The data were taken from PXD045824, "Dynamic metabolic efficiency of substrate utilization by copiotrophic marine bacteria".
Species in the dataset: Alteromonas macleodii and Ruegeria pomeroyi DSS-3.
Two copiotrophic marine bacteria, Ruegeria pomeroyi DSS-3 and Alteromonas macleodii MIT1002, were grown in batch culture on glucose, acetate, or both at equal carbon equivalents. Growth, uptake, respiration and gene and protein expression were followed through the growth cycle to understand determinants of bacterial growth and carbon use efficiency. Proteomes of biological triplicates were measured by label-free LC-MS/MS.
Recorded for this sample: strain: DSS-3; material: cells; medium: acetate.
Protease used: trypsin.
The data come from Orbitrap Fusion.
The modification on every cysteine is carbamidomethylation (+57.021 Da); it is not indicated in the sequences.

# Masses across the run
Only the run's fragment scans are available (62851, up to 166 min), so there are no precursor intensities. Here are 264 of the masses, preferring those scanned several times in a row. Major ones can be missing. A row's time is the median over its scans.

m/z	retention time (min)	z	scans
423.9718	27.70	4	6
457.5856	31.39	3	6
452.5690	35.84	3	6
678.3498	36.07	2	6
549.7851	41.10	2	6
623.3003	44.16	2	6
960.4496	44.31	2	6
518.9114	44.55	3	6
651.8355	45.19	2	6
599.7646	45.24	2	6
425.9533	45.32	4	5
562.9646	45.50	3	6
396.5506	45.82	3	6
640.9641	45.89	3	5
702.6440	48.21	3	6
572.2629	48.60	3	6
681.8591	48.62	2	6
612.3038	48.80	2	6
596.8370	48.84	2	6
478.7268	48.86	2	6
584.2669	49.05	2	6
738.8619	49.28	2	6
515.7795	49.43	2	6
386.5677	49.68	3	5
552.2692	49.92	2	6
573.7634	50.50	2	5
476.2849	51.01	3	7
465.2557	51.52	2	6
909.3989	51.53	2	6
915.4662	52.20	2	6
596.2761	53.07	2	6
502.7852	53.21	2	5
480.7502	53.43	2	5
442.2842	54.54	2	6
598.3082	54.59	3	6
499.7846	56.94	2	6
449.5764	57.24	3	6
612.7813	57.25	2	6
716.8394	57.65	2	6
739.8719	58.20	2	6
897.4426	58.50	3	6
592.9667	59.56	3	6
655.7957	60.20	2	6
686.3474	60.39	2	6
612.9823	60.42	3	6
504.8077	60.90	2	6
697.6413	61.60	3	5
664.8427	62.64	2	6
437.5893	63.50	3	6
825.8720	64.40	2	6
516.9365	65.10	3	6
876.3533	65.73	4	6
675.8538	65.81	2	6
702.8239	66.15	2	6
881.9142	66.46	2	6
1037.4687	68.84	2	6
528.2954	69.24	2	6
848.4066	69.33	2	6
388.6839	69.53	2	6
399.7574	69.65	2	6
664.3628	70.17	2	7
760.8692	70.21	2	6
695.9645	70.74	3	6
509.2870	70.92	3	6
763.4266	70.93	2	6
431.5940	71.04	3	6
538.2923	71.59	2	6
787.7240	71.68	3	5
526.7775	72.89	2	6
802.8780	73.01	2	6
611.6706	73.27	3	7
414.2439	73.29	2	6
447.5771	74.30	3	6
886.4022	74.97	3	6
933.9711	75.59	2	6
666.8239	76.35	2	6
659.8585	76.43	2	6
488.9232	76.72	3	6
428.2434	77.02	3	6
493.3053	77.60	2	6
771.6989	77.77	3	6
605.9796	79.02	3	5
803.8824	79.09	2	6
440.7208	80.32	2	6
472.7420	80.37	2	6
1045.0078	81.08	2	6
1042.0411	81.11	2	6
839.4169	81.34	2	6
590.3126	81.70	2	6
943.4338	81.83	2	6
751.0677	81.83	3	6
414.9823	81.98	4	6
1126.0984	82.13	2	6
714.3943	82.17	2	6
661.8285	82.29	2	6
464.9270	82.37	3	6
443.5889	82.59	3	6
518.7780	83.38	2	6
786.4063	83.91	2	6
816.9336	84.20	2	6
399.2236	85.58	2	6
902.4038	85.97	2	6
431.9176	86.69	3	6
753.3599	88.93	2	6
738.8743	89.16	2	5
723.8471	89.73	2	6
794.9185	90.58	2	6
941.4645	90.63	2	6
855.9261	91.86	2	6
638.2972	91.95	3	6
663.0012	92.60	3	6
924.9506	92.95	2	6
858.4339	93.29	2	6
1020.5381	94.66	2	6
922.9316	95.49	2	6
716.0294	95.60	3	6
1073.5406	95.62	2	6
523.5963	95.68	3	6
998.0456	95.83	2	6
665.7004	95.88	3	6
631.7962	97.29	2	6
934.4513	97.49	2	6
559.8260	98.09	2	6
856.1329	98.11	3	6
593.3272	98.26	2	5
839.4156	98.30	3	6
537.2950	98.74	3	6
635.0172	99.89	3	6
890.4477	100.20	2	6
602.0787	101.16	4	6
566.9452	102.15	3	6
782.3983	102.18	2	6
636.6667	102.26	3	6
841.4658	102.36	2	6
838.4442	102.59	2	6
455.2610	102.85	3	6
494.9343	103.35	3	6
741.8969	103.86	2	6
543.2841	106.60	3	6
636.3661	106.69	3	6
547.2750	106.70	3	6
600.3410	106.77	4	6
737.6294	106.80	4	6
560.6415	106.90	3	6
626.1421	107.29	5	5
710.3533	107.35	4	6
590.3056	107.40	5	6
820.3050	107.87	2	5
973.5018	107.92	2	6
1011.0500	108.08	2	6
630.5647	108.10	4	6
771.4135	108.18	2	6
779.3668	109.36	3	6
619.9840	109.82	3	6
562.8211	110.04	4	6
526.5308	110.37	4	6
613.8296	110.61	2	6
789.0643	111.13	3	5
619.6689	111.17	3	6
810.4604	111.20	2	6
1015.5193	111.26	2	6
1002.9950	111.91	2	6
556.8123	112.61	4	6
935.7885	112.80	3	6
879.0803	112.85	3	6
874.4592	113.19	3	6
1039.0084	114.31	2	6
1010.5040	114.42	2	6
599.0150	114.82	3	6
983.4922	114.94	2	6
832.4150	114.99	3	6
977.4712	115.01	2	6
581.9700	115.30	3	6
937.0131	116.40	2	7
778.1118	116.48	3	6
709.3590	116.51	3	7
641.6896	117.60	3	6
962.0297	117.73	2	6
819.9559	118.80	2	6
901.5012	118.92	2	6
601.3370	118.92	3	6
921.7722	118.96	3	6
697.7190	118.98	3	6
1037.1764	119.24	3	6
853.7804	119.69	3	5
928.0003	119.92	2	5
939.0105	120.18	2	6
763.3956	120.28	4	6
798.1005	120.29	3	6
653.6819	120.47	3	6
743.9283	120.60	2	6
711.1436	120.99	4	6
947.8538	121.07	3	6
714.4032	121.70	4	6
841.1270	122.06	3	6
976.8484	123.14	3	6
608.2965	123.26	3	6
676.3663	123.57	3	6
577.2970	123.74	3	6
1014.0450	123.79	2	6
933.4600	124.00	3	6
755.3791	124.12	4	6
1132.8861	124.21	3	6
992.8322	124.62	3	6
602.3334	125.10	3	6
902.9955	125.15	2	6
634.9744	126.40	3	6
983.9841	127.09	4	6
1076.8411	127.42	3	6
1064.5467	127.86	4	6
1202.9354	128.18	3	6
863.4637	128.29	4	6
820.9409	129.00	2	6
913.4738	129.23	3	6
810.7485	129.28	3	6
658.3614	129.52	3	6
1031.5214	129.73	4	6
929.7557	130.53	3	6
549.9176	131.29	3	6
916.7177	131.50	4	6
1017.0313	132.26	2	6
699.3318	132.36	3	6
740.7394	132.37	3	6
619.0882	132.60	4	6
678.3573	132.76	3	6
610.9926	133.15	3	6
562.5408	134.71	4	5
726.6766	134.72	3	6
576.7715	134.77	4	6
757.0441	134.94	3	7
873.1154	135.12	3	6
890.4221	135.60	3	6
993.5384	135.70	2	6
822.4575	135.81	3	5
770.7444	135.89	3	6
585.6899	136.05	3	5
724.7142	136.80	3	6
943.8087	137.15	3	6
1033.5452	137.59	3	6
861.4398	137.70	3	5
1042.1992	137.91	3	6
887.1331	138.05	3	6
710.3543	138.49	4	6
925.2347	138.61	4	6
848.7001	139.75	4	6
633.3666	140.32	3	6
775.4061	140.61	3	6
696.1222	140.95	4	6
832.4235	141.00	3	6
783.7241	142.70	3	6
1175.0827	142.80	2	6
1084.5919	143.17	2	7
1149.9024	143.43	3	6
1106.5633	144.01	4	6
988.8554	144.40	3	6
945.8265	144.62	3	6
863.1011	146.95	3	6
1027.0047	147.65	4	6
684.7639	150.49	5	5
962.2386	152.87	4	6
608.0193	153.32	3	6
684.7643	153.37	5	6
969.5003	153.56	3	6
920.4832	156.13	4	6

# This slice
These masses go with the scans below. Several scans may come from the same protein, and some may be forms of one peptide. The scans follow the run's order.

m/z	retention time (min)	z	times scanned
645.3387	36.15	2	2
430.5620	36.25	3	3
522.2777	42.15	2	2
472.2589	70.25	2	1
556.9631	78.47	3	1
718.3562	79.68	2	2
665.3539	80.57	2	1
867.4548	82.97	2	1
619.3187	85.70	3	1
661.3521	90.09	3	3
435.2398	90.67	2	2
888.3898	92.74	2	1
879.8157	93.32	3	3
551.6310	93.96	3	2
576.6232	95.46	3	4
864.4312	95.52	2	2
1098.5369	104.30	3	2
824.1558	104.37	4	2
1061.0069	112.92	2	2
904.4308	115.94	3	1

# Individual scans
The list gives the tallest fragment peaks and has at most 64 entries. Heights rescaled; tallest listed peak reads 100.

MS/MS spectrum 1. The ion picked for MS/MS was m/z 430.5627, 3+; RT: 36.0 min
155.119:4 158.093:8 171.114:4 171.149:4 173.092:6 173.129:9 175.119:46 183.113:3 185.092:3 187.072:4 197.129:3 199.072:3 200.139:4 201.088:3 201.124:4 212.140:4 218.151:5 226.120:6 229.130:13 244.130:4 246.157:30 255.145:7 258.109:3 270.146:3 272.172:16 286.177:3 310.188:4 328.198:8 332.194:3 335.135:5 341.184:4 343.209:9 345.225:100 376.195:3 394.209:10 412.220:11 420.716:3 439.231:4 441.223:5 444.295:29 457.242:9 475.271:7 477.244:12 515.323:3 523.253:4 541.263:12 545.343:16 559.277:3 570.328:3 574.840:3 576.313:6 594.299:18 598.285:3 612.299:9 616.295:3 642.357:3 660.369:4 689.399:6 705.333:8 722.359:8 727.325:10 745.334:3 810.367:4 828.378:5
Putative peptide: ETKAEADTVVAR - 99%
Protein: Parvulin-like PPIase (SPO0058, Q5LWL7)
Fragment matches: 158.093: y1-17 | 171.114: internal-VA | 173.092: internal-AE-28 | 173.129: internal-TV-28 | 175.119: y1 | 183.113: internal-TV-18 | 187.072: internal-AD | 200.139: internal-KA | 201.088: internal-AE | 201.124: internal-TV | 229.130: y2-17 | 246.157: y2 | 328.198: y3-17 | 341.184: b3-18 | 345.225: y3 | 412.220: b4-18 | 444.295: y4 | 457.242: y9-18^2 | 541.263: b5-18 | 545.343: y5 | 559.277: b5 | 612.299: b6-18 | 642.357: y6-18 | 660.369: y6 | 727.325: b7-18 | 745.334: b7 | 828.378: b8-18

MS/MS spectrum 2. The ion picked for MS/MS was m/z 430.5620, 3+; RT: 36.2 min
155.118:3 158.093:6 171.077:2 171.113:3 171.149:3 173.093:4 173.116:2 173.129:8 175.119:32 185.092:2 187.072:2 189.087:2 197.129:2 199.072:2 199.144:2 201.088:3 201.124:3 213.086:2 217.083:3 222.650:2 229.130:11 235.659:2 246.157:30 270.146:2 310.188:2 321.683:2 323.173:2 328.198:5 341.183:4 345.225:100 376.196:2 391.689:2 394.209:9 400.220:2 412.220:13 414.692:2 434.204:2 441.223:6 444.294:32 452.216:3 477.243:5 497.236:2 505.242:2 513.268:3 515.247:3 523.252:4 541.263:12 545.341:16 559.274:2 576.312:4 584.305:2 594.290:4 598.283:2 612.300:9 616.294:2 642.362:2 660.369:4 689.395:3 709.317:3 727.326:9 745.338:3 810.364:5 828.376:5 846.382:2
The same precursor as scan 1 and at about the same time. The peaks in common include scan 1's b5, b7, y1, y2, y3, y4, y5 and y6.
Putative peptide: ETKAEADTVVAR - 99%
Protein: Parvulin-like PPIase (SPO0058, Q5LWL7)
Fragment matches: 158.093: y1-17 | 171.113: internal-VA | 171.149: internal-VV-28 | 173.093: internal-AE-28 | 173.116: y3^2 | 173.129: internal-TV-28 | 175.119: y1 | 187.072: internal-AD | 189.087: internal-DT-28 | 199.072: internal-DT-18 | 199.144: internal-VV | 201.088: internal-AE | 201.124: internal-TV | 213.086: b2-18 | 217.083: internal-DT | 222.650: y4^2 | 229.130: y2-17 | 246.157: y2 | 321.683: y6-18^2 | 328.198: y3-17 | 341.183: b3-18 | 345.225: y3 | 400.220: internal-KAEA | 412.220: b4-18 | 414.692: b8-18^2 | 444.294: y4 | 541.263: b5-18 | 545.341: y5 | 559.274: b5 | 612.300: b6-18 | 642.362: y6-18 | 660.369: y6 | 727.326: b7-18 | 745.338: b7 | 828.376: b8-18 | 846.382: b8

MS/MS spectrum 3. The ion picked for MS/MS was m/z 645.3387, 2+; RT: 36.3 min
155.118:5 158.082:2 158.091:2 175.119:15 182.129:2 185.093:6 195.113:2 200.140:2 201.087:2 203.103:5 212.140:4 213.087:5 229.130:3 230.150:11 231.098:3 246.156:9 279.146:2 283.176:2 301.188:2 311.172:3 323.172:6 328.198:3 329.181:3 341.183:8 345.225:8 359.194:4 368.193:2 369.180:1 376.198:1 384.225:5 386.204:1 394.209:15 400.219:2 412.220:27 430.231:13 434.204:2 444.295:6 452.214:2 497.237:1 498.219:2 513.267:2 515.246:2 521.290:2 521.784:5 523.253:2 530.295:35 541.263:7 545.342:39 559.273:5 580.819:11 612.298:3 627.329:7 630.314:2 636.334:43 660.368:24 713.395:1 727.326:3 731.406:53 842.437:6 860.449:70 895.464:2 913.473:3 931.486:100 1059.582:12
Same neutral mass as scan 2, at another charge and at about the same time. Shared peaks include that scan's b5, y1, y2, y3, y4, y5 and y6.
Putative peptide: ETKAEADTVVAR - 99%
Protein: Parvulin-like PPIase (SPO0058, Q5LWL7)
Fragment matches: 158.091: y1-17 | 175.119: y1 | 200.140: internal-KA | 201.087: internal-AE | 203.103: a2 | 212.140: internal-TK-18 | 213.087: b2-18 | 229.130: y2-17 | 230.150: internal-TK | 231.098: b2 | 246.156: y2 | 283.176: internal-TKA-18 | 301.188: internal-TKA | 311.172: internal-KAE-18 | 328.198: y3-17 | 329.181: internal-KAE | 341.183: b3-18 | 345.225: y3 | 359.194: b3 | 400.219: internal-KAEA | 412.220: b4-18 | 430.231: b4 | 444.295: y4 | 521.290: y10-18^2 | 521.784: y10-17^2 | 530.295: y10^2 | 541.263: b5-18 | 545.342: y5 | 559.273: b5 | 580.819: y11^2 | 612.298: b6-18 | 630.314: b6 | 636.334: p-18^2 | 660.368: y6 | 713.395: y7-18 | 727.326: b7-18 | 731.406: y7 | 842.437: y8-18 | 860.449: y8 | 913.473: y9-18 | 931.486: y9 | 1059.582: y10

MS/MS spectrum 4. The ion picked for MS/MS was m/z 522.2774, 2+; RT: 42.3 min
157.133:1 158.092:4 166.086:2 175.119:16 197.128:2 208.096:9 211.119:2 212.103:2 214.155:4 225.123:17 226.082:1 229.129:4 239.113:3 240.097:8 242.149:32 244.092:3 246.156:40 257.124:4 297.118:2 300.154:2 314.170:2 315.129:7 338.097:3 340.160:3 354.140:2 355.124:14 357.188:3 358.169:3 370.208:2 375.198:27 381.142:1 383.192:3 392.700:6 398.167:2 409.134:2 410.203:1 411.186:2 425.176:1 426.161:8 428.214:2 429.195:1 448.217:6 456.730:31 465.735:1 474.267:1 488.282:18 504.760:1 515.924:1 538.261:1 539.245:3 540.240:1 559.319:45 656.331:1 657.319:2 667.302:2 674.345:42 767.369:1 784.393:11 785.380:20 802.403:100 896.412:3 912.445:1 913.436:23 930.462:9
Putative peptide: IQQDAIEAR - 99%
Protein: Parvulin-like PPIase (SPO0058, Q5LWL7)
Fragment matches: 158.092: y1-17 | 175.119: y1 | 214.155: a2 | 225.123: b2-17 | 229.129: y2-17 | 242.149: b2 | 244.092: internal-QD | 246.156: y2 | 257.124: internal-QQ | 300.154: internal-DAI | 314.170: internal-AIE | 315.129: internal-QDA | 357.188: y3-18 | 358.169: y3-17 | 370.208: b3 | 375.198: y3 | 392.700: y7-18^2 | 428.214: internal-QDAI | 429.195: internal-DAIE | 456.730: y8-18^2 | 465.735: y8^2 | 488.282: y4 | 538.261: b5-18 | 539.245: b5-17 | 559.319: y5 | 656.331: y6-18 | 657.319: y6-17 | 674.345: y6 | 784.393: y7-18 | 785.380: y7-17 | 802.403: y7 | 912.445: y8-18 | 913.436: y8-17 | 930.462: y8

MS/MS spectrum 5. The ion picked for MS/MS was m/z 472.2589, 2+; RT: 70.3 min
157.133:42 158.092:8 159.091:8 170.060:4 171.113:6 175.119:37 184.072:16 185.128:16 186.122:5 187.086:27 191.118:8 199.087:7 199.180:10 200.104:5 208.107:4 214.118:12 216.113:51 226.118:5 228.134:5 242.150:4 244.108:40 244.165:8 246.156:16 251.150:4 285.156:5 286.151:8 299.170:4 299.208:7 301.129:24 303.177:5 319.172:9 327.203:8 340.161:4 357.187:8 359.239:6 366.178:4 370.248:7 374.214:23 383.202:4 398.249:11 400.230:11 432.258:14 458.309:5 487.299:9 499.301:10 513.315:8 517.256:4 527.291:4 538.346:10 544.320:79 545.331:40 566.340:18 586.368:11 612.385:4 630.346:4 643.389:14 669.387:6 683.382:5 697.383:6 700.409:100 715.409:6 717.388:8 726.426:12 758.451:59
Putative peptide: GWGVGIAQR - 99%
Protein: Porin domain-containing protein (SPO2289, Q5LR42)
Fragment matches: 158.092: y1-17 | 159.091: imm. W | 171.113: internal-GI | 175.119: y1 | 200.104: internal-AQ | 214.118: internal-GVG | 216.113: a2 | 244.108: b2 | 286.151: y2-17 | 301.129: b3 | 303.177: y2 | 327.203: internal-GVGI | 357.187: y3-17 | 374.214: y3 | 487.299: y4 | 527.291: y5-17 | 544.320: y5 | 643.389: y6 | 683.382: y7-17 | 700.409: y7
Further peaks fit a co-eluting peptide: ALGGVIIGSR (2+), giving 185.128: b2 | 242.150: b3 | 299.170: b4 | 319.172: y3 | 432.258: y4 | 758.451: y8

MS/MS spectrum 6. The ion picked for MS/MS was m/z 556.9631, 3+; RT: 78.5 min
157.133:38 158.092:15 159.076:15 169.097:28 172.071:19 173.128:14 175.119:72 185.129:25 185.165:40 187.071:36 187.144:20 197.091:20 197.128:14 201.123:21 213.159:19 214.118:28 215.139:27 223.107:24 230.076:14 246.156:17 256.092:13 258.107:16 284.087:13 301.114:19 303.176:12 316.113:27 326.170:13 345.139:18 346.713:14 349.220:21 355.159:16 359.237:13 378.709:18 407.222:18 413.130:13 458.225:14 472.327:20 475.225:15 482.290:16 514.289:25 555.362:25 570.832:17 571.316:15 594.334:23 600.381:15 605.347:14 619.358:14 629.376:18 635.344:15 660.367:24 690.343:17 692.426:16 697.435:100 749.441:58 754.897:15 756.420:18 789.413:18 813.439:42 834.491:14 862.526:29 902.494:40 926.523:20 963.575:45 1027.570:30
Putative peptide: VNGEEITLGHM[Oxidation]IIAR - 99%
Protein: Parvulin-like PPIase (SPO0058, Q5LWL7)
Fragment matches: 158.092: y1-17 | 175.119: y1 | 197.091: b2-17 | 214.118: b2 | 246.156: y2 | 301.114: internal-NGE | 316.113: internal-GEE | 346.713: y6-64^2 | 359.237: y3 | 378.709: y6^2 | 407.222: y7^2 | 472.327: y4 | 482.290: y9-64^2 | 514.289: y9^2 | 555.362: y5-64 | 570.832: y10^2 | 619.358: y5 | 635.344: y11^2 | 749.441: y7-64 | 756.420: y6 | 813.439: y7 | 862.526: y8-64 | 926.523: y8 | 963.575: y9-64 | 1027.570: y9

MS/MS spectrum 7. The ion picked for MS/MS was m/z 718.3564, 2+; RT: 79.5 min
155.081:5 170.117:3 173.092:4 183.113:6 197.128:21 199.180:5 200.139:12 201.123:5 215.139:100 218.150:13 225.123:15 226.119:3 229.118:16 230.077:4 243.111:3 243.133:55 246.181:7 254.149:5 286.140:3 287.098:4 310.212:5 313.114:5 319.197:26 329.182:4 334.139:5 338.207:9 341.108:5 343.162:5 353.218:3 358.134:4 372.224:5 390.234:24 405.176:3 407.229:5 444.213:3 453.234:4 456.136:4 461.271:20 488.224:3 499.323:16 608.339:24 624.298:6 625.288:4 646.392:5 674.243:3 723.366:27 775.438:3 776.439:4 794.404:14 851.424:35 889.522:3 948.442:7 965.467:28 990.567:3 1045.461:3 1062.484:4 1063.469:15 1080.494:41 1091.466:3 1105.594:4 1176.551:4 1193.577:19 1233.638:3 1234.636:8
Putative peptide: ELLDNGADFAATAK - 99%
Protein: Parvulin-like PPIase (SPO0058, Q5LWL7)
Fragment matches: 155.081: internal-AT-18 | 173.092: internal-AT | 201.123: y2-17 | 215.139: a2 | 218.150: y2 | 225.123: b2-18 | 229.118: internal-LD | 230.077: internal-DN | 243.111: internal-NGA | 243.133: b2 | 287.098: internal-DNG | 319.197: y3 | 334.139: internal-ADF | 338.207: b3-18 | 343.162: internal-LDN | 358.134: internal-DNGA | 372.224: y4-18 | 390.234: y4 | 405.176: internal-ADFA | 453.234: b4-18 | 461.271: y5 | 608.339: y6 | 624.298: b6-18 | 625.288: b6-17 | 723.366: y7 | 794.404: y8 | 851.424: y9 | 948.442: y10-17 | 965.467: y10 | 1062.484: y11-18 | 1063.469: y11-17 | 1080.494: y11 | 1176.551: y12-17 | 1193.577: y12
Further peaks fit a co-eluting peptide: AKEDTLEFPGVVK (2+), giving 200.139: b2 | 246.181: y2 | 329.182: b3 | 499.323: y5 | 646.392: y6 | 775.438: y7 | 1233.638: y11

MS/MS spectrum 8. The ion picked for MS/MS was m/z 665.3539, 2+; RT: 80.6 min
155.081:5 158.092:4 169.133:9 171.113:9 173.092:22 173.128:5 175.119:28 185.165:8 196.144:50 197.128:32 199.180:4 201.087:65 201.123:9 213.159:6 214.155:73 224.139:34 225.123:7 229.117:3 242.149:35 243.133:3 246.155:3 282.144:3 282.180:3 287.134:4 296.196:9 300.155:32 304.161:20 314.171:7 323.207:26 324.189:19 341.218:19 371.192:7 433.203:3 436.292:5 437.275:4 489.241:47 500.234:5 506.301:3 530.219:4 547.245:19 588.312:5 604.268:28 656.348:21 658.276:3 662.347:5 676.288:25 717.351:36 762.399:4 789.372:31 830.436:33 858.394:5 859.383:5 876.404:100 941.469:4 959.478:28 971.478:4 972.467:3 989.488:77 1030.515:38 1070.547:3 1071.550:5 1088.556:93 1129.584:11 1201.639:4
Putative peptide: QIVLSLENEER - 99%
Protein: Parvulin-like PPIase (SPO0058, Q5LWL7)
Fragment matches: 158.092: y1-17 | 173.128: internal-LS-28 | 175.119: y1 | 185.165: internal-IV-28 | 201.123: internal-LS | 213.159: internal-IV | 214.155: a2 | 224.139: b2-18 | 225.123: b2-17 | 242.149: b2 | 243.133: internal-LE | 287.134: y2-17 | 304.161: y2 | 323.207: b3-18 | 324.189: b3-17 | 341.218: b3 | 433.203: y3 | 436.292: b4-18 | 437.275: b4-17 | 530.219: y4-17 | 547.245: y4 | 656.348: p-18^2 | 658.276: y5-18 | 676.288: y5 | 789.372: y6 | 858.394: y7-18 | 859.383: y7-17 | 876.404: y7 | 971.478: y8-18 | 972.467: y8-17 | 989.488: y8 | 1070.547: y9-18 | 1088.556: y9 | 1201.639: y10
Further peaks fit a co-eluting peptide: AEVAELLDGQER (2+), giving 201.087: b2 | 300.155: b3 | 371.192: b4 | 489.241: y4 | 500.234: b5 | 604.268: y5 | 717.351: y6 | 830.436: y7 | 959.478: y8 | 1030.515: y9 | 1129.584: y10

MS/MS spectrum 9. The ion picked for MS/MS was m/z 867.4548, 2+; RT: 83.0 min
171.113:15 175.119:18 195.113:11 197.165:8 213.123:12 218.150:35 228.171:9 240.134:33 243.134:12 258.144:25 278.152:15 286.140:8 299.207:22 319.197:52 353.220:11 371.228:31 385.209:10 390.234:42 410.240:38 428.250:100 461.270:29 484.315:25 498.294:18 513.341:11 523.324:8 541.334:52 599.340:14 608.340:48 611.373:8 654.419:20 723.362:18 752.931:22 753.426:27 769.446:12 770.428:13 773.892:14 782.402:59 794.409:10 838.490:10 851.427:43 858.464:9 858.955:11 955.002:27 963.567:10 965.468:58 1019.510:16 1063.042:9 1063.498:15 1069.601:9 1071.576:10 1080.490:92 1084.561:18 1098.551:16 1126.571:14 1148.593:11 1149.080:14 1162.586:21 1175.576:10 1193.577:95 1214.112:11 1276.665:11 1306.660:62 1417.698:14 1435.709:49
Against scan 7, this peptide measures about 298.20 Da heavier. Recurring here: scan 7's y5, y6, y7, y8, y9, y10, y11 and y12. Moved by the same mass: scan 7's b2 to 541.334 (b5 here).
Putative peptide: AVKELLDNGADFAATAK - 99%
Protein: Parvulin-like PPIase (SPO0058, Q5LWL7)
Fragment matches: 171.113: b2 | 218.150: y2 | 228.171: internal-VK | 240.134: internal-KE-18 | 243.134: internal-EL | 258.144: internal-KE | 299.207: b3 | 319.197: y3 | 353.220: internal-KEL-18 | 371.228: internal-KEL | 390.234: y4 | 410.240: b4-18 | 428.250: b4 | 461.270: y5 | 484.315: internal-KELL | 513.341: a5 | 523.324: b5-18 | 541.334: b5 | 608.340: y6 | 654.419: b6 | 723.362: y7 | 769.446: b7 | 773.892: y15-17^2 | 782.402: y15^2 | 794.409: y8 | 851.427: y9 | 965.468: y10 | 1080.490: y11 | 1126.571: b11 | 1175.576: y12-18 | 1193.577: y12 | 1306.660: y13 | 1417.698: y14-18 | 1435.709: y14

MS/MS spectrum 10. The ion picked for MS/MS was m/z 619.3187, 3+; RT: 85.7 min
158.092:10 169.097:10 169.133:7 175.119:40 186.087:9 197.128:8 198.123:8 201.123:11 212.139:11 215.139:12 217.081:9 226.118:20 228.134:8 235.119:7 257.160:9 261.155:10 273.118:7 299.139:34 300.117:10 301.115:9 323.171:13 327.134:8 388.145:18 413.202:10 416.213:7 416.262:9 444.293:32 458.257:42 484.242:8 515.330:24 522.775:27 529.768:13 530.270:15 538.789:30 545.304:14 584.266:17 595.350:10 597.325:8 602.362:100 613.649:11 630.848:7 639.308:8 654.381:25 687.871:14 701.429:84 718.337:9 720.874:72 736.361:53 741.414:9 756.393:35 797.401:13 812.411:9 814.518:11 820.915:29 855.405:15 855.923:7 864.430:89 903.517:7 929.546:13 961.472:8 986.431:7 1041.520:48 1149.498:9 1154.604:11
Putative peptide: KSEAPALDEVRDELAGR - 99%
Protein: Parvulin-like PPIase (SPO0058, Q5LWL7)
Fragment matches: 158.092: y1-17 | 175.119: y1 | 198.123: b2-18 | 416.213: b4 | 416.262: y4 | 458.257: y8^2 | 522.775: y9^2 | 545.304: y5 | 613.649: p-17^3 | 720.874: y13^2 | 756.393: y14^2 | 812.411: b8 | 820.915: y15^2 | 855.923: y16-17^2 | 864.430: y16^2
Further peaks fit a co-eluting peptide: KITDPVSGQDIVSAGIVR (3+), giving 444.293: y4 | 515.330: y5 | 602.362: y6 | 654.381: b6 | 701.429: y7 | 741.414: b7 | 814.518: y8 | 929.546: y9 | 1041.520: b10 | 1154.604: b11

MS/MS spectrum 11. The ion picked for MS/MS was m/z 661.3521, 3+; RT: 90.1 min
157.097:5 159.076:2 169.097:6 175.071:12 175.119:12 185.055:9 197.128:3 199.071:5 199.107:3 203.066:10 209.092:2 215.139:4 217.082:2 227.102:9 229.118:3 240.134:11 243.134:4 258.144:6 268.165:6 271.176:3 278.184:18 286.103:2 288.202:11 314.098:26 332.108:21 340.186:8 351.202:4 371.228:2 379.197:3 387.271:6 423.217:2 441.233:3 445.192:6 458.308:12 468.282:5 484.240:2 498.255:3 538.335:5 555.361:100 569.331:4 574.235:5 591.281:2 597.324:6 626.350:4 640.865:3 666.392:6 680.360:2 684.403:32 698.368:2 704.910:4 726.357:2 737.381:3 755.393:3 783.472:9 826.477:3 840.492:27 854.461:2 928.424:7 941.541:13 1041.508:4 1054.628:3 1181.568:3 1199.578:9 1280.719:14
Putative peptide: DSEIEKPELTGVEPAVLR - 99%
Protein: Parvulin-like PPIase (SPO0058, Q5LWL7)
Fragment matches: 157.097: internal-GV | 159.076: internal-TG | 169.097: internal-PA | 175.071: a2 | 175.119: y1 | 185.055: b2-18 | 197.128: internal-LT-18 | 199.071: internal-SE-18 | 199.107: internal-PE-28 | 203.066: b2 | 209.092: internal-PE-18 | 215.139: internal-LT | 217.082: internal-SE | 227.102: internal-PE | 229.118: internal-VE | 240.134: internal-EK-18 | 243.134: internal-EI | 258.144: internal-EK | 268.165: internal-PAV | 271.176: y2-17 | 278.184: y5^2 | 288.202: y2 | 314.098: b3-18 | 332.108: b3 | 340.186: internal-PEL | 371.228: internal-IEK | 387.271: y3 | 441.233: internal-PELT | 445.192: b4 | 458.308: y4 | 468.282: internal-IEKP | 484.240: internal-EKPE | 498.255: internal-PELTG | 538.335: y5-17 | 555.361: y5 | 574.235: b5 | 591.281: b11-18^2 | 597.324: internal-PELTGV | 640.865: y12^2 | 666.392: y6-18 | 684.403: y6 | 704.910: y13^2 | 783.472: y7 | 840.492: y8 | 928.424: b8 | 941.541: y9 | 1041.508: b9 | 1054.628: y10 | 1181.568: b11-18 | 1199.578: b11 | 1280.719: y12

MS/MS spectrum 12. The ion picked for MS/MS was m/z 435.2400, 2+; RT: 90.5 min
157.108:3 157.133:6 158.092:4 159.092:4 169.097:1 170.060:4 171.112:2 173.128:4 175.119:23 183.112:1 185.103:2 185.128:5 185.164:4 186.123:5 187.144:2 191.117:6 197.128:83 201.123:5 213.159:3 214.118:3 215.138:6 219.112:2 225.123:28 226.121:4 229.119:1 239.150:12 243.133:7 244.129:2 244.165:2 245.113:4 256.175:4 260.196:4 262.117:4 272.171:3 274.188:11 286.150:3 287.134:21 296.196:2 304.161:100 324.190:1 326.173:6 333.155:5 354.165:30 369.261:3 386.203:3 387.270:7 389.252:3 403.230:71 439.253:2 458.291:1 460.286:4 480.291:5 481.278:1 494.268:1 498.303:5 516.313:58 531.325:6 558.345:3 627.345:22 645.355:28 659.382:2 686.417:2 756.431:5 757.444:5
Putative peptide: [Gln->pyro-Glu]-QLELVRE - 99%
Protein: Parvulin-like PPIase (SPO0058, Q5LWL7)
Fragment matches: 185.164: internal-LV-28 | 197.128: a2 | 213.159: internal-LV | 215.138: internal-LE-28 | 225.123: b2 | 243.133: internal-LE | 256.175: internal-VR | 286.150: y2-18 | 287.134: y2-17 | 304.161: y2 | 326.173: a3 | 354.165: b3 | 369.261: internal-LVR | 386.203: y3-17 | 403.230: y3 | 498.303: y4-18 | 516.313: y4 | 627.345: y5-18 | 645.355: y5

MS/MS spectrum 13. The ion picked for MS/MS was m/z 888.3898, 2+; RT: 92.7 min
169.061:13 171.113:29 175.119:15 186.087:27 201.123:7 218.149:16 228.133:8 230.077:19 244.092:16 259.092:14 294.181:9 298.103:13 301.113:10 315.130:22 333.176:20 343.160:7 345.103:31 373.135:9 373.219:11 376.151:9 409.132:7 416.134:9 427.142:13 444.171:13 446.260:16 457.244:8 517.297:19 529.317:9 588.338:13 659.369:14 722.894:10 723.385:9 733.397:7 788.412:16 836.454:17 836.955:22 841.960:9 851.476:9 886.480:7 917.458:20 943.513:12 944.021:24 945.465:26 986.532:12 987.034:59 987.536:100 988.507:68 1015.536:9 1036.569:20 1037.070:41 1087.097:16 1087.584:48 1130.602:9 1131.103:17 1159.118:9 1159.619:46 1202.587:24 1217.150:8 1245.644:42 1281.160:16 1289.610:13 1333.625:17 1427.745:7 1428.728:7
Putative peptide: DNDAAGATDPDYLYFK - 90%
Protein: Porin domain-containing protein (SPO2289, Q5LR42)
Fragment matches: 230.077: b2 | 294.181: y2 | 345.103: b3 | 416.134: b4 | 457.244: y3 | 733.397: y5 | 945.465: y7 | 1289.610: y11
Further peaks fit a co-eluting peptide: ANEEMDVAEEAAALDAK (2+), giving 186.087: b2 | 218.149: y2 | 315.130: b3 | 333.176: y3 | 444.171: b4 | 446.260: y4 | 517.297: y5 | 588.338: y6 | 659.369: y7 | 788.412: y8 | 917.458: y9 | 1202.587: y12 | 1333.625: y13

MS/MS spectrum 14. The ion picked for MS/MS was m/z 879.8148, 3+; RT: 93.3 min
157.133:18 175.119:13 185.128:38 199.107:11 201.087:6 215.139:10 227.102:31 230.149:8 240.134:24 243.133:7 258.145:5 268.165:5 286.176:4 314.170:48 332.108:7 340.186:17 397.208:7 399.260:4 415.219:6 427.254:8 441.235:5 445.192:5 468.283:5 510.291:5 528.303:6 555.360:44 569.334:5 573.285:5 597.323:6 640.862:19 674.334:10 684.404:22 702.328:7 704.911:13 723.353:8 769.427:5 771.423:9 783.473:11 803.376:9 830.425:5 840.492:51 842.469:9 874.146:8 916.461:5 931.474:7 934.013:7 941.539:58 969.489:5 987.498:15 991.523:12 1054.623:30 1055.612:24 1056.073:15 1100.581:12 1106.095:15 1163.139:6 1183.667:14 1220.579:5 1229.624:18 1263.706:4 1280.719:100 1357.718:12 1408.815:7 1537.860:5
Relative to scan 11, this peptide measures about 655.39 Da heavier. Shared peaks include that scan's y6, y7, y8, y9, y10, y12, y12^2 and y13^2. Moved by the same mass: scan 11's b3 to 987.498 (b9 here), b4 to 1100.581 (b10 here), b5 to 1229.624 (b11 here).
Putative peptide: LAELTKDSEIEKPELTGVEPAVLR - 99%
Protein: Parvulin-like PPIase (SPO0058, Q5LWL7)
Fragment matches: 157.133: a2 | 175.119: y1 | 185.128: b2 | 199.107: internal-PE-28 | 201.087: internal-AE | 215.139: internal-LT | 227.102: internal-PE | 230.149: internal-TK | 240.134: internal-EK-18 | 243.133: internal-EL | 258.145: internal-EK | 268.165: internal-PAV | 286.176: a3 | 314.170: b3 | 332.108: internal-DSE | 340.186: internal-PEL | 397.208: internal-VEPA | 399.260: a4 | 415.219: internal-AELT | 427.254: b4 | 441.235: internal-PELT | 445.192: internal-DSEI | 468.283: internal-IEKP | 510.291: b5-18 | 528.303: b5 | 555.360: y5 | 597.323: internal-PELTGV | 640.862: y12^2 | 684.404: y6 | 704.911: y13^2 | 769.427: y14^2 | 771.423: b7 | 783.473: y7 | 840.492: y8 | 874.146: p-17^3 | 934.013: y17^2 | 941.539: y9 | 969.489: b9-18 | 987.498: b9 | 991.523: y18^2 | 1054.623: y10 | 1100.581: b10 | 1106.095: y20^2 | 1183.667: y11 | 1229.624: b11 | 1280.719: y12 | 1357.718: b12 | 1408.815: y13 | 1537.860: y14

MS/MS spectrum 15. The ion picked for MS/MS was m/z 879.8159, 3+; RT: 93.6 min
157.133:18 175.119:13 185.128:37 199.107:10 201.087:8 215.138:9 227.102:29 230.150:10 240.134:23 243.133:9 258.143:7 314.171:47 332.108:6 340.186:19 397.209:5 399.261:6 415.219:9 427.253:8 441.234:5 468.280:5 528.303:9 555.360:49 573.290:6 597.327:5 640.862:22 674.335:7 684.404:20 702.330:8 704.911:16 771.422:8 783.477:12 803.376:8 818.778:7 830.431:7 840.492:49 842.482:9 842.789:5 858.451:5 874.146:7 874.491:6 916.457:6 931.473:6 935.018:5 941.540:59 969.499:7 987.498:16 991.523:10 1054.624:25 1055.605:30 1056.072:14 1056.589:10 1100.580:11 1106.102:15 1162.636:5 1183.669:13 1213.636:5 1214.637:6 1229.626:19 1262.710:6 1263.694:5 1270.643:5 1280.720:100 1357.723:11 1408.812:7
The same precursor as scan 14 and at about the same time. The peaks in common include that scan's y10, y11, y12, y12^2, y13, y13^2, y18^2 and y20^2.
Putative peptide: LAELTKDSEIEKPELTGVEPAVLR - 99%
Protein: Parvulin-like PPIase (SPO0058, Q5LWL7)
Fragment matches: 157.133: a2 | 175.119: y1 | 185.128: b2 | 199.107: internal-PE-28 | 201.087: internal-AE | 215.138: internal-LT | 227.102: internal-PE | 230.150: internal-TK | 240.134: internal-EK-18 | 243.133: internal-EL | 258.143: internal-EK | 314.171: b3 | 332.108: internal-DSE | 340.186: internal-PEL | 397.209: internal-VEPA | 399.261: a4 | 415.219: internal-AELT | 427.253: b4 | 441.234: internal-PELT | 468.280: internal-IEKP | 528.303: b5 | 555.360: y5 | 597.327: internal-PELTGV | 640.862: y12^2 | 684.404: y6 | 704.911: y13^2 | 771.422: b7 | 783.477: y7 | 840.492: y8 | 858.451: b8 | 874.146: p-17^3 | 941.540: y9 | 987.498: b9 | 991.523: y18^2 | 1054.624: y10 | 1100.580: b10 | 1106.102: y20^2 | 1162.636: y21^2 | 1183.669: y11 | 1229.626: b11 | 1262.710: y12-18 | 1263.694: y12-17 | 1280.720: y12 | 1357.723: b12 | 1408.812: y13

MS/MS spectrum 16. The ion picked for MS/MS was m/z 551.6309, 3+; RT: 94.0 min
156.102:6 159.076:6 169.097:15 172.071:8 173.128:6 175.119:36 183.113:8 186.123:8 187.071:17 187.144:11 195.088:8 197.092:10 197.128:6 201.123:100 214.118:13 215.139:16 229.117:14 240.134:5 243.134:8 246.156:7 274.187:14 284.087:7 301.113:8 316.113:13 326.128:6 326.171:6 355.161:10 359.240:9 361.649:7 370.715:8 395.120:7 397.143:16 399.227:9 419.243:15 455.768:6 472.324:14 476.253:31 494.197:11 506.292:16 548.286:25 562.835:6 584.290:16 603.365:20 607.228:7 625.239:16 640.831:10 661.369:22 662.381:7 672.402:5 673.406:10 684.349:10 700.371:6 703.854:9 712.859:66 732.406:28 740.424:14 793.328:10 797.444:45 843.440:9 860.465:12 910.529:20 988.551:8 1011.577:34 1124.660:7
Compared with scan 6, the neutral mass is about 16.00 Da lighter. Shared peaks include that scan's b2, y1, y2, y3 and y4. Shifted by that mass, divided by the ion's charge: that scan's y5 to 603.365, y6 to 740.424, y6^2 to 370.715, y7 to 797.444, y7^2 to 399.227.
Putative peptide: VNGEEITLGHMIIAR - 99%
Protein: Parvulin-like PPIase (SPO0058, Q5LWL7)
Fragment matches: 175.119: y1 | 186.123: a2 | 197.092: b2-17 | 214.118: b2 | 246.156: y2 | 301.113: internal-NGE | 316.113: internal-GEE | 326.128: internal-GHM | 359.240: y3 | 370.715: y6^2 | 399.227: y7^2 | 455.768: y8^2 | 472.324: y4 | 506.292: y9^2 | 562.835: y10^2 | 603.365: y5 | 740.424: y6 | 797.444: y7 | 910.529: y8 | 1011.577: y9 | 1124.660: y10
Further peaks fit a co-eluting peptide: MPHGSDPAQALEMLR (3+), giving 419.243: y3 | 548.286: y4 | 625.239: b6 | 661.369: y5 | 732.406: y6 | 793.328: b8 | 860.465: y7

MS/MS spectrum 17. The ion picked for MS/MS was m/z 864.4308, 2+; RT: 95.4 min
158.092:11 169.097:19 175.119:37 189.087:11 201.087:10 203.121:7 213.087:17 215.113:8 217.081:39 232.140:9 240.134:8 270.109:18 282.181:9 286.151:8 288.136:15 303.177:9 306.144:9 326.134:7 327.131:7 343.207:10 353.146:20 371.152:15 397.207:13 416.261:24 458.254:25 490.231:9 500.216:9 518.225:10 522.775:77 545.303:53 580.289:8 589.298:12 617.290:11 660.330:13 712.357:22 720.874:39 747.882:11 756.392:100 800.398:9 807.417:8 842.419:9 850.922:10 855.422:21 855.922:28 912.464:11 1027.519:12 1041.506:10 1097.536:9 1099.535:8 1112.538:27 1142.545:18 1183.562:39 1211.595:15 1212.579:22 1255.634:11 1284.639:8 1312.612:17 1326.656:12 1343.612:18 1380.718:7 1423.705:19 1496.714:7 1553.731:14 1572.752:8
Compared with scan 10, the neutral mass is about 128.09 Da lighter. Recurring here: that scan's y1, y4, y5, y8^2, y9^2, y13^2 and y14^2.
Putative peptide: SEAPALDEVRDELAGR - 99%
Protein: Parvulin-like PPIase (SPO0058, Q5LWL7)
Fragment matches: 158.092: y1-17 | 169.097: internal-AP | 175.119: y1 | 189.087: a2 | 201.087: internal-EA | 215.113: y2-17 | 217.081: b2 | 232.140: y2 | 240.134: internal-APA | 270.109: b3-18 | 282.181: internal-PAL | 286.151: y3-17 | 303.177: y3 | 397.207: internal-PALD | 416.261: y4 | 458.254: y8^2 | 522.775: y9^2 | 545.303: y5 | 580.289: y10^2 | 660.330: y6 | 712.357: y13-17^2 | 720.874: y13^2 | 747.882: y14-17^2 | 756.392: y14^2 | 855.422: p-18^2 | 855.922: p-17^2 | 1027.519: y9-17 | 1142.545: y10-17 | 1183.562: b11 | 1255.634: y11-17 | 1326.656: y12-17 | 1423.705: y13-17 | 1496.714: b14 | 1553.731: b15

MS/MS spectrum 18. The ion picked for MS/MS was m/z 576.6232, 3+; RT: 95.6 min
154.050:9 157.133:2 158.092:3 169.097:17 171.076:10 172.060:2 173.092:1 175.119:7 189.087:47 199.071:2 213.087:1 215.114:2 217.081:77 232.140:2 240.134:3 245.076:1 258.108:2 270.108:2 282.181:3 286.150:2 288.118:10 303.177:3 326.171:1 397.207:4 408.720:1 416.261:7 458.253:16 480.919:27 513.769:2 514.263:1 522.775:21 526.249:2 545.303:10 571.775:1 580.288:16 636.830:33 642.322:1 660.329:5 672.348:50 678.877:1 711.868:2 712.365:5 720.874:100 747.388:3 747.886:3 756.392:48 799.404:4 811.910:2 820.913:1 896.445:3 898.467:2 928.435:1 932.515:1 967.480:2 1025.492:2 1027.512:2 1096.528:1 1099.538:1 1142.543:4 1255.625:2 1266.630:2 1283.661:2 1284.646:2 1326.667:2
Same neutral mass as scan 17, at another charge and at about the same time. Shared peaks include that scan's y4, y5, y6, y8^2, y9^2, y10^2, y13^2 and y14^2.
Putative peptide: SEAPALDEVRDELAGR - 99%
Protein: Parvulin-like PPIase (SPO0058, Q5LWL7)
Fragment matches: 158.092: y1-17 | 169.097: internal-AP | 175.119: y1 | 189.087: a2 | 199.071: b2-18 | 215.114: y2-17 | 217.081: b2 | 232.140: y2 | 240.134: internal-APA | 245.076: internal-DE | 270.108: b3-18 | 282.181: internal-PAL | 286.150: y3-17 | 288.118: b3 | 303.177: y3 | 397.207: internal-PALD | 408.720: y7^2 | 416.261: y4 | 458.253: y8^2 | 480.919: y13^3 | 513.769: y9-18^2 | 514.263: y9-17^2 | 522.775: y9^2 | 526.249: internal-PALDE | 545.303: y5 | 571.775: y10-17^2 | 580.288: y10^2 | 636.830: y11^2 | 642.322: y6-18 | 660.329: y6 | 672.348: y12^2 | 711.868: y13-18^2 | 712.365: y13-17^2 | 720.874: y13^2 | 747.388: y14-18^2 | 747.886: y14-17^2 | 756.392: y14^2 | 799.404: y7-17 | 811.910: y15-18^2 | 820.913: y15^2 | 898.467: y8-17 | 1027.512: y9-17 | 1142.543: y10-17 | 1255.625: y11-17 | 1326.667: y12-17

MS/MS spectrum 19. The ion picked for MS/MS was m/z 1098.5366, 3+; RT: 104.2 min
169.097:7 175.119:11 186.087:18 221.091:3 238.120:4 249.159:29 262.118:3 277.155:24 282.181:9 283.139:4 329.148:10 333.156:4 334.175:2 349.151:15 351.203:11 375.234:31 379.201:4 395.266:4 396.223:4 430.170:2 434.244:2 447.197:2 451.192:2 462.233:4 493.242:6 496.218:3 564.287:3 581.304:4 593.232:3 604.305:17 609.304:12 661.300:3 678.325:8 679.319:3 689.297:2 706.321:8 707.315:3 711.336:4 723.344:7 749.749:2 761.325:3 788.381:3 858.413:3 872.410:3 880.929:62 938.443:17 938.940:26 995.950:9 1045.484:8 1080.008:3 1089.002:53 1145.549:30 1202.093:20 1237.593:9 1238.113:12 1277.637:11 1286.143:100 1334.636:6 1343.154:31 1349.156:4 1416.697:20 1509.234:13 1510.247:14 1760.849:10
Putative peptide: LYGQFNPALISVDDGQQTETQIRDNDLSR - 99%
Protein: Porin domain-containing protein (SPO2289, Q5LR42)
Fragment matches: 169.097: internal-PA | 175.119: y1 | 186.087: internal-GQ | 221.091: internal-YG | 249.159: a2 | 262.118: internal-FN | 277.155: b2 | 282.181: internal-PAL | 283.139: internal-NPA | 333.156: internal-GQF | 334.175: b3 | 349.151: internal-YGQ | 375.234: y3 | 395.266: internal-PALI | 396.223: internal-NPAL | 447.197: internal-GQFN | 462.233: b4 | 496.218: internal-YGQF | 581.304: a5 | 604.305: y5 | 609.304: b5 | 706.321: b6-17 | 723.344: b6 | 788.381: y13^2 | 858.413: y7-17 | 872.410: y15-17^2 | 880.929: y15^2 | 938.443: y16^2 | 938.940: y16^2 13C | 995.950: y17^2 | 1045.484: y18^2 | 1080.008: y19-18^2 | 1089.002: y19^2 | 1145.549: y20^2 | 1202.093: y21^2 | 1237.593: y22^2 | 1277.637: y23-17^2 | 1286.143: y23^2 | 1334.636: y24-17^2 | 1343.154: y24^2 | 1416.697: y25^2 | 1509.234: y27^2 | 1760.849: y15

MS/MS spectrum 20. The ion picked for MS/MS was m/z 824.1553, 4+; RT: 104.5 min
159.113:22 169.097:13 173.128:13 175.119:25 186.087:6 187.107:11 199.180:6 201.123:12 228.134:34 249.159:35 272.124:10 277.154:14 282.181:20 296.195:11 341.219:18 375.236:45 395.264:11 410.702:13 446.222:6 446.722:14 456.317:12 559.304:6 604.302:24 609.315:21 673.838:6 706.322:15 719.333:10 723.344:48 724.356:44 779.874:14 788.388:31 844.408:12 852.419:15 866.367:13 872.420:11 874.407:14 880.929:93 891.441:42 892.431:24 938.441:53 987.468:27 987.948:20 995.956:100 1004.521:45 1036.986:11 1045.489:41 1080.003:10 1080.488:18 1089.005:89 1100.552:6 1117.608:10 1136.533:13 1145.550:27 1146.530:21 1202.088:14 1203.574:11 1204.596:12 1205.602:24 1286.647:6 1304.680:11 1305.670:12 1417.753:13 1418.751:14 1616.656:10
The same neutral mass as scan 19, in a different charge state and at about the same time. The peaks in common include that scan's y13^2, y15^2, y16^2, y17^2, y18^2, y19^2, y20^2 and y21^2.
Putative peptide: LYGQFNPALISVDDGQQTETQIRDNDLSR - 99%
Protein: Porin domain-containing protein (SPO2289, Q5LR42)
Fragment matches: 159.113: internal-SV-28 | 169.097: internal-PA | 173.128: internal-IS-28 | 175.119: y1 | 186.087: internal-GQ | 187.107: internal-SV | 201.123: internal-IS | 249.159: a2 | 277.154: b2 | 282.181: internal-PAL | 375.236: y3 | 395.264: internal-PALI | 604.302: y5 | 673.838: y11^2 | 706.322: b6-17 | 719.333: y6 | 723.344: b6 | 724.356: y12^2 | 779.874: y13-17^2 | 788.388: y13^2 | 852.419: y14^2 | 872.420: y15-17^2 | 874.407: b8-17 | 880.929: y15^2 | 891.441: b8 | 938.441: y16^2 | 995.956: y17^2 | 1004.521: b9 | 1036.986: y18-17^2 | 1045.489: y18^2 | 1080.003: y19-18^2 | 1080.488: y19-17^2 | 1089.005: y19^2 | 1117.608: b10 | 1136.533: y20-18^2 | 1145.550: y20^2 | 1202.088: y21^2

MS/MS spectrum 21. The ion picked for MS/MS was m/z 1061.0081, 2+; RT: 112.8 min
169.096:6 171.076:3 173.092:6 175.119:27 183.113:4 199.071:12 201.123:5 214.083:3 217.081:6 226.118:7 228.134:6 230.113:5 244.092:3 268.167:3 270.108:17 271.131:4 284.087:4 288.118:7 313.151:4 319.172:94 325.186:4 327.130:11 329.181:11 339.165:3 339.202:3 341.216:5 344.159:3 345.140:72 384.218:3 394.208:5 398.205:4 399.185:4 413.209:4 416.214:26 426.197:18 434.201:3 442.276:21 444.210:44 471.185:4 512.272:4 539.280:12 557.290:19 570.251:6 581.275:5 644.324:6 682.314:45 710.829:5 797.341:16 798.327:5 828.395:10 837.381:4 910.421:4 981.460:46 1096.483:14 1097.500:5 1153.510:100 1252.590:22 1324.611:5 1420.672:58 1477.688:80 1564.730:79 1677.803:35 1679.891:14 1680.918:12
Putative peptide: DTAGVLSGPAVGDALDTFDGSR - 99%
Protein: Porin domain-containing protein (SPO2289, Q5LR42)
Fragment matches: 169.096: internal-PA | 173.092: internal-TA | 175.119: y1 | 183.113: internal-LS-18 | 199.071: b2-18 | 201.123: internal-LS | 217.081: b2 | 226.118: internal-GPA | 228.134: internal-AGV | 230.113: internal-TAG | 244.092: internal-GDA | 268.167: internal-PAV | 270.108: b3-18 | 288.118: b3 | 313.151: internal-SGPA | 319.172: y3 | 325.186: internal-GPAV | 327.130: b4-18 | 329.181: internal-TAGV | 341.216: internal-AGVL | 345.140: b4 | 416.214: a5 | 426.197: b5-18 | 434.201: y4 | 444.210: b5 | 539.280: b6-18 | 557.290: b6 | 644.324: b7 | 682.314: y6 | 797.341: y7 | 910.421: y8 | 981.460: y9 | 1096.483: y10 | 1153.510: y11 | 1420.672: y14 | 1477.688: y15 | 1564.730: y16 | 1677.803: y17

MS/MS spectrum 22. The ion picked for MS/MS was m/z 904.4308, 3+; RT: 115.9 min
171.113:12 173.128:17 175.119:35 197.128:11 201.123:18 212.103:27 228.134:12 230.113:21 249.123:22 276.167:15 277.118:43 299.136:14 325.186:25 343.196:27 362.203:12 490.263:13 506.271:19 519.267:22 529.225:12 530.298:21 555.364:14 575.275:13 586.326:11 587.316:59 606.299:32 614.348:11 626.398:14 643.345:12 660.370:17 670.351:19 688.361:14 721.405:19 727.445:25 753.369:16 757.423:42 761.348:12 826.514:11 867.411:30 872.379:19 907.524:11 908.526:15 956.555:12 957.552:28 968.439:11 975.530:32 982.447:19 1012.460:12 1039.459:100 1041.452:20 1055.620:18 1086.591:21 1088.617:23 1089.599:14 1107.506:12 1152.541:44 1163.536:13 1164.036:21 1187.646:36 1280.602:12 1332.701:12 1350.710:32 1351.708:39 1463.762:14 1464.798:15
Putative peptide: FEAGLGLPNSTETNQLGDNFSGWTR - 99%
Protein: Porin domain-containing protein (SPO2289, Q5LR42)
Fragment matches: 175.119: y1 | 228.134: internal-GLG | 249.123: a2 | 276.167: y2 | 277.118: b2 | 299.136: internal-PNS | 325.186: internal-LPN | 519.267: y4 | 529.225: internal-PNSTE | 606.299: y5 | 660.370: a7 | 670.351: b7-18 | 688.361: b7 | 753.369: y6 | 867.411: y7 | 1012.460: y18^2 | 1039.459: y9 | 1152.541: y10 | 1280.602: y11

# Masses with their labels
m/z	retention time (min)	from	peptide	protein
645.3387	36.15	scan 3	ETKAEADTVVAR	Parvulin-like PPIase (Q5LWL7)
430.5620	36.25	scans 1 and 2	ETKAEADTVVAR	Parvulin-like PPIase (Q5LWL7)
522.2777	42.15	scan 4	IQQDAIEAR	Parvulin-like PPIase (Q5LWL7)
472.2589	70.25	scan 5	GWGVGIAQR	Porin domain-containing protein (Q5LR42)
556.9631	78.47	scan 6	VNGEEITLGHM[Oxidation]IIAR	Parvulin-like PPIase (Q5LWL7)
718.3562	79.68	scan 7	ELLDNGADFAATAK	Parvulin-like PPIase (Q5LWL7)
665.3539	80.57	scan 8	QIVLSLENEER	Parvulin-like PPIase (Q5LWL7)
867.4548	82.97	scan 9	AVKELLDNGADFAATAK	Parvulin-like PPIase (Q5LWL7)
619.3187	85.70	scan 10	KSEAPALDEVRDELAGR	Parvulin-like PPIase (Q5LWL7)
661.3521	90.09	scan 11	DSEIEKPELTGVEPAVLR	Parvulin-like PPIase (Q5LWL7)
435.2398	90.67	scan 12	[Gln->pyro-Glu]-QLELVRE	Parvulin-like PPIase (Q5LWL7)
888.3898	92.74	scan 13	DNDAAGATDPDYLYFK	Porin domain-containing protein (Q5LR42)
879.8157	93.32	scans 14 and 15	LAELTKDSEIEKPELTGVEPAVLR	Parvulin-like PPIase (Q5LWL7)
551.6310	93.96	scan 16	VNGEEITLGHMIIAR	Parvulin-like PPIase (Q5LWL7)
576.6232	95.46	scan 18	SEAPALDEVRDELAGR	Parvulin-like PPIase (Q5LWL7)
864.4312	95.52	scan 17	SEAPALDEVRDELAGR	Parvulin-like PPIase (Q5LWL7)
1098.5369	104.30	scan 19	LYGQFNPALISVDDGQQTETQIRDNDLSR	Porin domain-containing protein (Q5LR42)
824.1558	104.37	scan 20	LYGQFNPALISVDDGQQTETQIRDNDLSR	Porin domain-containing protein (Q5LR42)
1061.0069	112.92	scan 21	DTAGVLSGPAVGDALDTFDGSR	Porin domain-containing protein (Q5LR42)
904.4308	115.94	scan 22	FEAGLGLPNSTETNQLGDNFSGWTR	Porin domain-containing protein (Q5LR42)

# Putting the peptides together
- Scans 1, 2, 3, 4, 6, 7, 8, 9, 10, 11, 12, 14, 15, 16, 17 and 18: 11 peptides of Parvulin-like PPIase (SPO0058, Q5LWL7). These scans cover residues 17-43, 83-93, 146-162 and 220-276 of its 276 residues.
- Scans 5, 13, 19, 20, 21 and 22: 5 peptides of Porin domain-containing protein (SPO2289, Q5LR42). These scans cover residues 85-113, 133-157, 213-234, 325-340 and 374-382 of its 420 residues.